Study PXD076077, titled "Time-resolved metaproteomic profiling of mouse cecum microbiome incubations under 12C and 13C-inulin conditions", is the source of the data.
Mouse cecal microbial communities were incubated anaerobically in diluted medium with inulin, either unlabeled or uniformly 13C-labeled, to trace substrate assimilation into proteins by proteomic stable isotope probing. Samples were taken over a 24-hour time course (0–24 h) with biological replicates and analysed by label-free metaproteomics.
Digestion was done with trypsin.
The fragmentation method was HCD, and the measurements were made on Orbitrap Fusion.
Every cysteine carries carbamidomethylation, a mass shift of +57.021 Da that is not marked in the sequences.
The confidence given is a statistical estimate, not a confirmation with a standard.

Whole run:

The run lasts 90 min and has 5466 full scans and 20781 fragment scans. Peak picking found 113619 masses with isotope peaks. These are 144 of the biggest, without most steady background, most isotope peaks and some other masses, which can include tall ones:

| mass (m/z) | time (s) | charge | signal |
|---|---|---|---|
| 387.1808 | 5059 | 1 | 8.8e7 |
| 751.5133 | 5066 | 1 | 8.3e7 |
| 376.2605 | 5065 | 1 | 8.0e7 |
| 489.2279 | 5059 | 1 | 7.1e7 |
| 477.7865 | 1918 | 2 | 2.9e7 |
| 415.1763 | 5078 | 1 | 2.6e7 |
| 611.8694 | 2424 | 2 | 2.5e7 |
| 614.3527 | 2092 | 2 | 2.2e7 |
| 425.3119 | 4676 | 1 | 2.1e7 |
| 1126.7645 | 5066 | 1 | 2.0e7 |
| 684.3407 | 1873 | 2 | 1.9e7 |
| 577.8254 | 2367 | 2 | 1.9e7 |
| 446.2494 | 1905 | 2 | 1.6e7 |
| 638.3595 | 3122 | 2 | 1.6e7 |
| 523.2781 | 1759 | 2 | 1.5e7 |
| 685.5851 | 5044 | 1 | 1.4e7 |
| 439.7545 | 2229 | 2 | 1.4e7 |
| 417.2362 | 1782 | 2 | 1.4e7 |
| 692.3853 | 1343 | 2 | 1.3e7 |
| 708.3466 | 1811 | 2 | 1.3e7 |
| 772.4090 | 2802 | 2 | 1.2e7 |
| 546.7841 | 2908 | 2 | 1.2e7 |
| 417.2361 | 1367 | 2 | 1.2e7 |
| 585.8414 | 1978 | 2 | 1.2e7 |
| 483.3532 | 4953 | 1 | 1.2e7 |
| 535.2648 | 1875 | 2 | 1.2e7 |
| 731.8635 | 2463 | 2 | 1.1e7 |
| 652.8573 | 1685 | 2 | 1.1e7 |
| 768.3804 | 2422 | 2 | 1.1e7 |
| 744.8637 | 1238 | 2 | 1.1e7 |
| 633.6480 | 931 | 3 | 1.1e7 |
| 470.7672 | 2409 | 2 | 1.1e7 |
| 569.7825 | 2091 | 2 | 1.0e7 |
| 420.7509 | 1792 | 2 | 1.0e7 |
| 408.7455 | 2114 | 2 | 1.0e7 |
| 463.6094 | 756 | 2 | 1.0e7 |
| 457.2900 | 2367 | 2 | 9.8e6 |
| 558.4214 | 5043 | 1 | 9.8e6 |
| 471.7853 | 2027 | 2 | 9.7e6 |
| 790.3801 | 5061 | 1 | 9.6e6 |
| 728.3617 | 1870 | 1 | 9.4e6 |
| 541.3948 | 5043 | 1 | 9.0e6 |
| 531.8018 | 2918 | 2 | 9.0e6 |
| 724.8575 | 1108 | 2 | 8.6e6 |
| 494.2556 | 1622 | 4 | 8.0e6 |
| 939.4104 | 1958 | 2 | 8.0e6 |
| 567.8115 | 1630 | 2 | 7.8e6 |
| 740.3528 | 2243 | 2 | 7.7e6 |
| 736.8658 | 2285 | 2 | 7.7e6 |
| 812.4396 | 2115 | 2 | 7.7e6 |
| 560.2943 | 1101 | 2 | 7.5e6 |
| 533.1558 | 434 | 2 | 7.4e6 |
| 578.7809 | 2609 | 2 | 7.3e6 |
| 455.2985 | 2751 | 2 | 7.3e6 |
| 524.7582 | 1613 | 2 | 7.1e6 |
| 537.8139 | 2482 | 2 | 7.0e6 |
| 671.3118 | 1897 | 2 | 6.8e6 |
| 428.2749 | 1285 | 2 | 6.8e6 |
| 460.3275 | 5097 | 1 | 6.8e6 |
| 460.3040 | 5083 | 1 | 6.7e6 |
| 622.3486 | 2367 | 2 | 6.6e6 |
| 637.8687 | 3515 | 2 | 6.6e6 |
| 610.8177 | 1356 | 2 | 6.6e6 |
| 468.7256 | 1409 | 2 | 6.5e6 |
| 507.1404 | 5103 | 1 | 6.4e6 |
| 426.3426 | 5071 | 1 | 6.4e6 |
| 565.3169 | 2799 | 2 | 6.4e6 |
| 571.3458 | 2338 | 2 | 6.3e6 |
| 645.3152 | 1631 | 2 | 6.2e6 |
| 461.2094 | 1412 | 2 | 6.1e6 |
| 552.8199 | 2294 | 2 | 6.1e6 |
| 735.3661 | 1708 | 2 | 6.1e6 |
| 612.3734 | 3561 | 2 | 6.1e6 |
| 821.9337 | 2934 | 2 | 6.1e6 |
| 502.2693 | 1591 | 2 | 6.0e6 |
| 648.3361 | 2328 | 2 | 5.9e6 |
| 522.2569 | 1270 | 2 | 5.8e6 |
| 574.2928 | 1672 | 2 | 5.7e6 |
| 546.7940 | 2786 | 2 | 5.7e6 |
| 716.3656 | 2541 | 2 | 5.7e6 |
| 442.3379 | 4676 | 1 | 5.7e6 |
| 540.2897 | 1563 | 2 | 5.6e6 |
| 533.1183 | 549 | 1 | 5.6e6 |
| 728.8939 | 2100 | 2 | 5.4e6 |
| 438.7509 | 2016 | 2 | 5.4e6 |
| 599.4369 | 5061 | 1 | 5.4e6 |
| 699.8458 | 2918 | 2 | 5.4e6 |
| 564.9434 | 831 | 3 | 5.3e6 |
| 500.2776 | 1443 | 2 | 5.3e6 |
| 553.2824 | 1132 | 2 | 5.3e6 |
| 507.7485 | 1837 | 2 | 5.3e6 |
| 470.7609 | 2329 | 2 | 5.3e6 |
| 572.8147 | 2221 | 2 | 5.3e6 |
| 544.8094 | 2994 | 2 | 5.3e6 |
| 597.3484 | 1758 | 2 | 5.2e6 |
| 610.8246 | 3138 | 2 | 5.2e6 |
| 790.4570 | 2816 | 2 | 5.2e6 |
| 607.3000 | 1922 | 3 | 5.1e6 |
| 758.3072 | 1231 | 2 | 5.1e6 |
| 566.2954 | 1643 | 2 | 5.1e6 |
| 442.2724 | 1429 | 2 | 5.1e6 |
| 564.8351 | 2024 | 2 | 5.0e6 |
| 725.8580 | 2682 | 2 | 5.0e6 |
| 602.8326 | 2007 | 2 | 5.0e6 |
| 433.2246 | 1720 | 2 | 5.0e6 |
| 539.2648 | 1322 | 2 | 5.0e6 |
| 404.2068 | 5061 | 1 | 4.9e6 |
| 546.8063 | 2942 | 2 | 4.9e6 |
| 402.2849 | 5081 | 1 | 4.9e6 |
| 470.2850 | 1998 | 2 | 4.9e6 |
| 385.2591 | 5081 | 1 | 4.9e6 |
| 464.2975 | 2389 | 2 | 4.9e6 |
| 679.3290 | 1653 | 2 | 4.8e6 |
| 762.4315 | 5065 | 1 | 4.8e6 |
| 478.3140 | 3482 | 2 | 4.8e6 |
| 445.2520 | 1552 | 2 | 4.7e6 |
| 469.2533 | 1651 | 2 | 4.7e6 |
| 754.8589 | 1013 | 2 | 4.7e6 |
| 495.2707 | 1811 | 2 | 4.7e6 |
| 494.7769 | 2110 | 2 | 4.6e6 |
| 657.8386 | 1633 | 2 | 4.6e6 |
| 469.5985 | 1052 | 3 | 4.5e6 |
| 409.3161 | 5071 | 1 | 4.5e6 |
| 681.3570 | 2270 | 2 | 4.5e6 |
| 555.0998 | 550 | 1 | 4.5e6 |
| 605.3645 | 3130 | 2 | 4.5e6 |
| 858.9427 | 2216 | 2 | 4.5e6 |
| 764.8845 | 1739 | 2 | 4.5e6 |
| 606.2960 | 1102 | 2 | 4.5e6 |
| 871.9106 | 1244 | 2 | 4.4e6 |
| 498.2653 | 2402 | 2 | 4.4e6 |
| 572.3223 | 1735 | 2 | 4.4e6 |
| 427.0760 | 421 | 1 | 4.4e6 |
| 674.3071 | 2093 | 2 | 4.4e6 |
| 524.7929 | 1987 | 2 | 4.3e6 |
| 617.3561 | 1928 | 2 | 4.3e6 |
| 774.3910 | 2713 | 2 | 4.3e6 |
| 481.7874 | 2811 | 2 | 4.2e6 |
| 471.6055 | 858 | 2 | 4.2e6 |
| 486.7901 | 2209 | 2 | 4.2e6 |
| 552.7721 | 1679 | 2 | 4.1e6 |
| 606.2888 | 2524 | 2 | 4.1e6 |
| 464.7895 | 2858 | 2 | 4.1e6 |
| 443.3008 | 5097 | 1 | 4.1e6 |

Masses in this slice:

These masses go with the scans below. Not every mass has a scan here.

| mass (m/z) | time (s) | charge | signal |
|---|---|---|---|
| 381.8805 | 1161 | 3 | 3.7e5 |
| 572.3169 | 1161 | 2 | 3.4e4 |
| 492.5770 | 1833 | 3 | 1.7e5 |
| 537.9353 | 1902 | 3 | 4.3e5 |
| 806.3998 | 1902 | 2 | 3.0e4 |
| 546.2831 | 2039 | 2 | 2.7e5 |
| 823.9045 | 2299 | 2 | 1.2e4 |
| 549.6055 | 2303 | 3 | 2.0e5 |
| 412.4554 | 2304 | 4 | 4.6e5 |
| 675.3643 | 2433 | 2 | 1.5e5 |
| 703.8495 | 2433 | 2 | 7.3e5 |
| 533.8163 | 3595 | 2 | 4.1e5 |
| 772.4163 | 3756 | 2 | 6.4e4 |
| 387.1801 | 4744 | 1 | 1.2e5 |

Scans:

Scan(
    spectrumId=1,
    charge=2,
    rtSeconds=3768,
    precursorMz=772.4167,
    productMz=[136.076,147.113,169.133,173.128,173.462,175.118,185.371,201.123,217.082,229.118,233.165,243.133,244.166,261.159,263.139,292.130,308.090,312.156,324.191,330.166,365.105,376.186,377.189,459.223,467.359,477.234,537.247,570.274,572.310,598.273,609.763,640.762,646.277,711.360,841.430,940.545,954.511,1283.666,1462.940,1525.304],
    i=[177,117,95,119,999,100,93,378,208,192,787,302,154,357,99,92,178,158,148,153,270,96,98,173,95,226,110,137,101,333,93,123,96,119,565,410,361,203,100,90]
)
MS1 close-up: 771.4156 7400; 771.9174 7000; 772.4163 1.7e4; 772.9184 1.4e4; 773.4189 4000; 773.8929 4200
Ions assigned: 147.113 = y1 +K; 244.166 = y2 +P; 841.430 = y7; 954.511 = y8 +I; 1283.666 = y11 +DTI; 261.159 = b2 +FI; 376.186 = b3 +D; 477.234 = b4 +T; 459.223 = b4-H2O; 572.310 = b5-H2O; 233.165 = a2; 312.156 = IDT-H2O internal; 330.166 = IDT internal; 598.273 = PEEEL internal
Candidate peptides:
* FIDTIIPEEELPK (firm)

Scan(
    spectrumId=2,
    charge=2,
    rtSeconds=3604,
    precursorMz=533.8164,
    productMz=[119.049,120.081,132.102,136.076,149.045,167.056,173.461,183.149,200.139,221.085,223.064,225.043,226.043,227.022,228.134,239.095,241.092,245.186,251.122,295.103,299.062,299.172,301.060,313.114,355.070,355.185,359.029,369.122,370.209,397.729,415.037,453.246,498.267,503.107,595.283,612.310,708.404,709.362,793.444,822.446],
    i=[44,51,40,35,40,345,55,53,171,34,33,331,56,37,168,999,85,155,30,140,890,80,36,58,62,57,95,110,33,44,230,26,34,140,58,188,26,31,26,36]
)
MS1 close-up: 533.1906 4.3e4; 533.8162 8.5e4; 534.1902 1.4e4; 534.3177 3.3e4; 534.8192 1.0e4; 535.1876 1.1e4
Ions assigned: 132.102 = y1 +L; 245.186 = y2 +I; 228.134 = b2 +NL; 299.172 = b3 +A; 370.209 = b4 +A; 498.267 = b6 +GA; 612.310 = b7 +N; 709.362 = b8 +P; 822.446 = b9 +I; 595.283 = b7-NH3; 200.139 = a2
Candidate peptides:
* NLAAGANPIIL (fair)
* NIAAGANPIIL (speculative)
I/L variants: identical fragment masses.

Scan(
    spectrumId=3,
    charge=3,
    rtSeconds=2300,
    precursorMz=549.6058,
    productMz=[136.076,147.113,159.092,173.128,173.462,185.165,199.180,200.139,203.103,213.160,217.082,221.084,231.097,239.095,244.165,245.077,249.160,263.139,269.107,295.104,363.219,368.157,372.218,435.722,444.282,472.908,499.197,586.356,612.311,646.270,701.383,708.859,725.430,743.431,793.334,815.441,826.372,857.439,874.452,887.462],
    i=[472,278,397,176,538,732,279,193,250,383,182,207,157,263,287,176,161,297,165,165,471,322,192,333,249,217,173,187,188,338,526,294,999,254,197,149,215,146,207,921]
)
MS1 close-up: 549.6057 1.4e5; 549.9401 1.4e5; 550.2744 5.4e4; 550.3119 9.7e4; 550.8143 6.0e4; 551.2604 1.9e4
Ions assigned: 147.113 = y1 +K; 244.165 = y2 +P; 725.430 = y6; 363.219 = y6²⁺; 708.859 = y11²⁺; 472.908 = y11³⁺; 231.097 = b2 +TE; 368.157 = b3 +H; 499.197 = b4 +M; 646.270 = b5 +F; 793.334 = b6 +F; 203.103 = a2
Candidate peptides:
* TEHMFFEPDRIPK (firm)

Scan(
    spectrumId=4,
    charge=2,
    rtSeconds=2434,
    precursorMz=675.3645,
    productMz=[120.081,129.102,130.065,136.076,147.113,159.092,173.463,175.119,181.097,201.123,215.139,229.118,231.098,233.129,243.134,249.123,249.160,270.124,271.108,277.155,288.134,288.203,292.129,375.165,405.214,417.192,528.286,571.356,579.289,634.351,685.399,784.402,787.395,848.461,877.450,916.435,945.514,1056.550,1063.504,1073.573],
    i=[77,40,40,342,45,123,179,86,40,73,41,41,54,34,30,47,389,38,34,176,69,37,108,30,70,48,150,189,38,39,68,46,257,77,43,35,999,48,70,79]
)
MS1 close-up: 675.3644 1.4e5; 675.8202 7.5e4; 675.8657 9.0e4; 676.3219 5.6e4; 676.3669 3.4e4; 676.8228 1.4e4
Ions assigned: 175.119 = y1 +R; 288.203 = y2 +L; 571.356 = y5 +PSV; 685.399 = y6 +N; 848.461 = y7 +Y; 945.514 = y8 +P; 1073.573 = y9 +Q; 277.155 = b2 +LY; 405.214 = b3 +Q; 1056.550 = y9-NH3; 528.286 = y9-H2O²⁺; 249.160 = a2; 292.129 = YQ internal; 375.165 = PYN internal; 136.076 = Y immonium
Candidate peptides:
* LYQPYNPSVLR (firm)

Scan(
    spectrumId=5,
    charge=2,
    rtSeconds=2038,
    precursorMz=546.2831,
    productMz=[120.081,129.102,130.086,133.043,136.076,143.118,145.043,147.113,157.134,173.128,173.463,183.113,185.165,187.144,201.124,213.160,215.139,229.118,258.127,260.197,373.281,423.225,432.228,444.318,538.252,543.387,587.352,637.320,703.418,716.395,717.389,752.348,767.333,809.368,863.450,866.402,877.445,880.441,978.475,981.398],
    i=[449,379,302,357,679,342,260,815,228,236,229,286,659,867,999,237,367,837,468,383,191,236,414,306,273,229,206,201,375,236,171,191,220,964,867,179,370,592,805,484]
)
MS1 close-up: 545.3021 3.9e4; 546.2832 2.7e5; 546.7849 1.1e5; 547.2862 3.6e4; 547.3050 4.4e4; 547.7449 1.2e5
Ions assigned: 147.113 = y1 +K; 260.197 = y2 +I; 373.281 = y3 +I; 444.318 = y4 +A; 543.387 = y5 +V; 703.418 = y6 +C; 863.450 = y7 +C; 432.228 = y7²⁺; 978.475 = y8 +D; 229.118 = b2 +LD; 129.102 = y1-H2O; 130.086 = y1-NH3; 201.124 = a2; 133.043 = C(cam) immonium
Candidate peptides:
* LDCCVAIIK (firm)

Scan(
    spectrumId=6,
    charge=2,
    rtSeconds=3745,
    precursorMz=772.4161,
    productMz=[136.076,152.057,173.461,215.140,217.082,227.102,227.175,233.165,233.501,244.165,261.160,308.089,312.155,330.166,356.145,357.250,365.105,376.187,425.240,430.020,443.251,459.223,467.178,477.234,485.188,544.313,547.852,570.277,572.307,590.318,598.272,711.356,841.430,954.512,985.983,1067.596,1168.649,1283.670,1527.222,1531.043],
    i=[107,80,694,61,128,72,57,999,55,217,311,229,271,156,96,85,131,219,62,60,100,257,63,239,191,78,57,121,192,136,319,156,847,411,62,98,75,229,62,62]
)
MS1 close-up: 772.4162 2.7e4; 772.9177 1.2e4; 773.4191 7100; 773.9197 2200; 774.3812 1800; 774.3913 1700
The same precursor as scan 1 and at about the same time. Shared peaks include scan 1's b2, b3, b4, y2, y7, y8 and y11.
Ions assigned: 244.165 = y2 +PK; 357.250 = y3 +L; 841.430 = y7; 954.512 = y8 +I; 1067.596 = y9 +I; 1168.649 = y10 +T; 1283.670 = y11 +D; 261.160 = b2 +FI; 376.187 = b3 +D; 477.234 = b4 +T; 590.318 = b5 +I; 459.223 = b4-H2O; 572.307 = b5-H2O; 233.165 = a2; 215.140 = TI internal; 217.082 = DT internal; 227.102 = PE internal; 227.175 = II internal; 312.155 = IDT-H2O internal; 330.166 = IDT internal; 356.145 = PEE internal; 443.251 = IDTI internal; 485.188 = PEEE internal; 598.272 = PEEEL internal
Candidate peptides:
* FIDTIIPEEELPK (firm)

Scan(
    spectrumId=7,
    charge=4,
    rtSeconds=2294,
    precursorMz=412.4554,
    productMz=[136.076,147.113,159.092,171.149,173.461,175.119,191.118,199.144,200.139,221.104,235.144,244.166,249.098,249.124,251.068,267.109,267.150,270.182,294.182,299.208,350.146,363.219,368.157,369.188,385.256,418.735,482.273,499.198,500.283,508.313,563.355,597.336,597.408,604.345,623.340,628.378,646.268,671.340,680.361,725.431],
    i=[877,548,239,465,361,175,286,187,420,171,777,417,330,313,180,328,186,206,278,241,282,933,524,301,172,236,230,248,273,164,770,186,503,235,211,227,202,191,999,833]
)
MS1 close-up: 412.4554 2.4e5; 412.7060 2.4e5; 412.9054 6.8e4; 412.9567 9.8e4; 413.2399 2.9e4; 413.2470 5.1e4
The same neutral mass as scan 3, in a different charge state and at about the same time. The peaks in common include scan 3's b3, b4, b5, y1, y2, y6 and y6²⁺.
Ions assigned: 147.113 = y1 +K; 244.166 = y2 +P; 628.378 = y5 +DRI; 725.431 = y6 +P; 363.219 = y6²⁺; 368.157 = b3 +TEH; 499.198 = b4 +M; 646.268 = b5 +F; 418.735 = y7-H2O²⁺; 350.146 = b3-H2O; 369.188 = PDR internal; 482.273 = PDRI internal
Candidate peptides:
* TEHMFFEPDRIPK (firm)

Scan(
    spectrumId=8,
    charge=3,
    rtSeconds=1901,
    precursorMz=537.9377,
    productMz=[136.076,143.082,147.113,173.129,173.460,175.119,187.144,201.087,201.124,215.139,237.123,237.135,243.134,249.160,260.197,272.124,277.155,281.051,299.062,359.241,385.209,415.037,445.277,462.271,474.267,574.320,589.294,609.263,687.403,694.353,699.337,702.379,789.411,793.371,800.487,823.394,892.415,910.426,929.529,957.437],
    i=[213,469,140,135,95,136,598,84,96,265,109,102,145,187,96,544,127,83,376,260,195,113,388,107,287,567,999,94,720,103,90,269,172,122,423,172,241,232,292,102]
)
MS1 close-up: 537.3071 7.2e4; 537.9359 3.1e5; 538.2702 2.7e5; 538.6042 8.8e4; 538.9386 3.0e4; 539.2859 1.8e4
Ions assigned: 175.119 = y1 +R; 359.241 = y3 +AL; 474.267 = y4 +D; 589.294 = y5 +D; 702.379 = y6 +I; 789.411 = y7 +S; 699.337 = y12²⁺; 215.139 = b2 +TI; 694.353 = b6; 823.394 = b7 +E; 910.426 = b8 +S; 892.415 = b8-H2O; 187.144 = a2
Candidate peptides:
* TIVHENESIDDALR (firm)

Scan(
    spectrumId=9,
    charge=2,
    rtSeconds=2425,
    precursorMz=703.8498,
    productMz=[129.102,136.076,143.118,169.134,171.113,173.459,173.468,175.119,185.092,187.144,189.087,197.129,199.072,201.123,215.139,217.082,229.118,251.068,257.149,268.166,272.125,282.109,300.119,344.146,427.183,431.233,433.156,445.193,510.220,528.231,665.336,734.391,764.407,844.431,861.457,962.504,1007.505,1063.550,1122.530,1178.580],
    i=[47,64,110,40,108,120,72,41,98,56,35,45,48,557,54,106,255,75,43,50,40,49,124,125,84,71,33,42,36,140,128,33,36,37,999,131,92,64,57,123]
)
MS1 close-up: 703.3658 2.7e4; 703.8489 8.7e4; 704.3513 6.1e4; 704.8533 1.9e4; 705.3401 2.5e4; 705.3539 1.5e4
Ions assigned: 175.119 = y1 +R; 665.336 = y6; 764.407 = y7 +V; 861.457 = y8 +P; 431.233 = y8²⁺; 962.504 = y9 +T; 1063.550 = y10 +T; 1178.580 = y11 +D; 229.118 = b2 +DI; 344.146 = b3 +D; 445.193 = b4 +T; 844.431 = y8-NH3; 427.183 = b4-H2O; 528.231 = b5-H2O; 201.123 = a2; 143.118 = VA-CO internal; 169.134 = PV-CO internal; 171.113 = VA internal; 189.087 = DT-CO internal; 197.129 = PV internal; 199.072 = DT-H2O internal; 217.082 = DT internal; 268.166 = PVA internal
Candidate peptides:
* DIDTTPVANTFGR (firm)

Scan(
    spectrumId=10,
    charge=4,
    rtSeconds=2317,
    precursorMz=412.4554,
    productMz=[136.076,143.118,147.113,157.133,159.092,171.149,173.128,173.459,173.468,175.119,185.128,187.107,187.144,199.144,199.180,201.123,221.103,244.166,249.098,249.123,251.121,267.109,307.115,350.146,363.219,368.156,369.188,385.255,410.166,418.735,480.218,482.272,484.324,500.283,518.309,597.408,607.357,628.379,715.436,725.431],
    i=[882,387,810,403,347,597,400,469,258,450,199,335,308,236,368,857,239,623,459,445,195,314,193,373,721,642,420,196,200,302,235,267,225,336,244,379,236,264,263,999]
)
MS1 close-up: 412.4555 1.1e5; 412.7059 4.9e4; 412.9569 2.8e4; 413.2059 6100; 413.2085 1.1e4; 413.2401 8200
The same precursor as scan 7 and at about the same time. The peaks in common include that scan's b3, y1, y2, y5, y6 and y6²⁺.
Ions assigned: 147.113 = y1 +K; 244.166 = y2 +P; 628.379 = y5 +DRI; 725.431 = y6 +P; 363.219 = y6²⁺; 368.156 = b3 +TEH; 418.735 = y7-H2O²⁺; 350.146 = b3-H2O; 369.188 = PDR internal; 482.272 = PDRI internal
Candidate peptides:
* TEHMFFEPDRIPK (good)

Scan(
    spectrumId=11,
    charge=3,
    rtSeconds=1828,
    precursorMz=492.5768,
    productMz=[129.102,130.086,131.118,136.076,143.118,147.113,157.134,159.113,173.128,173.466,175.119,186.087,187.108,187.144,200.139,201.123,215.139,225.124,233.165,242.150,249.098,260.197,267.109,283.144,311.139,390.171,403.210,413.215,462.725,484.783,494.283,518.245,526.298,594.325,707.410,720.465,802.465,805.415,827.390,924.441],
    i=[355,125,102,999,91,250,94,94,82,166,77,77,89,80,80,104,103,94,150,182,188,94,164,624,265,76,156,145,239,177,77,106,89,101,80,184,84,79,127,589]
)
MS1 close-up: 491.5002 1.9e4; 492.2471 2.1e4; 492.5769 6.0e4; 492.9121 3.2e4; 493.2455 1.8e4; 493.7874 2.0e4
Ions assigned: 147.113 = y1 +K; 413.215 = y3 +HE; 526.298 = y4 +I; 827.390 = y7 +GED; 924.441 = y8 +P; 462.725 = y8²⁺; 311.139 = b2 +YF; 129.102 = y1-H2O; 130.086 = y1-NH3; 518.245 = y9-NH3²⁺; 283.144 = a2; 242.150 = LQ internal; 249.098 = HE-H2O internal; 267.109 = HE internal; 136.076 = Y immonium
Candidate peptides:
* YFLQPGEDIHEK (firm)

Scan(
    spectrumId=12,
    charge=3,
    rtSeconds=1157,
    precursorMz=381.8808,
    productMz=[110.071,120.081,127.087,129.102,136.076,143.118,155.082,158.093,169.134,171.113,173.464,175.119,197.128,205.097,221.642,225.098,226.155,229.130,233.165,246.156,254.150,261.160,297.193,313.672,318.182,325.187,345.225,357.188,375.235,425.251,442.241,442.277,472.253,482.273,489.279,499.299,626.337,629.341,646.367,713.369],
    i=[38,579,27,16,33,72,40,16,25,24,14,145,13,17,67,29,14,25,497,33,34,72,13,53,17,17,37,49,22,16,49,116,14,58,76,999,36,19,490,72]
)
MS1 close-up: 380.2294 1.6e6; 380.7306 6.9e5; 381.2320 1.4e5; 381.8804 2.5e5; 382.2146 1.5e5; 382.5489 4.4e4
Ions assigned: 175.119 = y1 +R; 375.235 = y3 +TV; 489.279 = y4 +N; 626.337 = y5 +H; 313.672 = y5²⁺; 713.369 = y6 +S; 357.188 = y6²⁺; 442.241 = y8²⁺ +GL; 261.160 = b2 +FI; 318.182 = b3 +G; 158.093 = y1-NH3; 472.253 = y4-NH3; 233.165 = a2; 143.118 = IG-CO internal; 171.113 = IG internal; 225.098 = SH internal; 110.071 = H immonium; 120.081 = F immonium
Candidate peptides:
* FIGLSHNTVR (firm)

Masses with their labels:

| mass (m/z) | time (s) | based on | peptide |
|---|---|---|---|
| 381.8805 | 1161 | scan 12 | FIGLSHNTVR |
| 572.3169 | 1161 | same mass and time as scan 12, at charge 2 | FIGLSHNTVR |
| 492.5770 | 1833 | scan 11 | YFLQPGEDIHEK |
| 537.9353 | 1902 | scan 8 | TIVHENESIDDALR |
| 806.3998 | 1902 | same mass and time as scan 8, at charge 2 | TIVHENESIDDALR |
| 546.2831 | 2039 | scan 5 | LDCCVAIIK |
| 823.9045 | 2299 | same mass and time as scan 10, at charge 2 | TEHMFFEPDRIPK |
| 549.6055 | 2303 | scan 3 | TEHMFFEPDRIPK |
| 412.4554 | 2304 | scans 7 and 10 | TEHMFFEPDRIPK |
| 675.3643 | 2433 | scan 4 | LYQPYNPSVLR |
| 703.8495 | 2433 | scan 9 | DIDTTPVANTFGR |
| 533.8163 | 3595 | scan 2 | NLAAGANPIIL (I or L uncertain) |
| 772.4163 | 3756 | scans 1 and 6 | FIDTIIPEEELPK |
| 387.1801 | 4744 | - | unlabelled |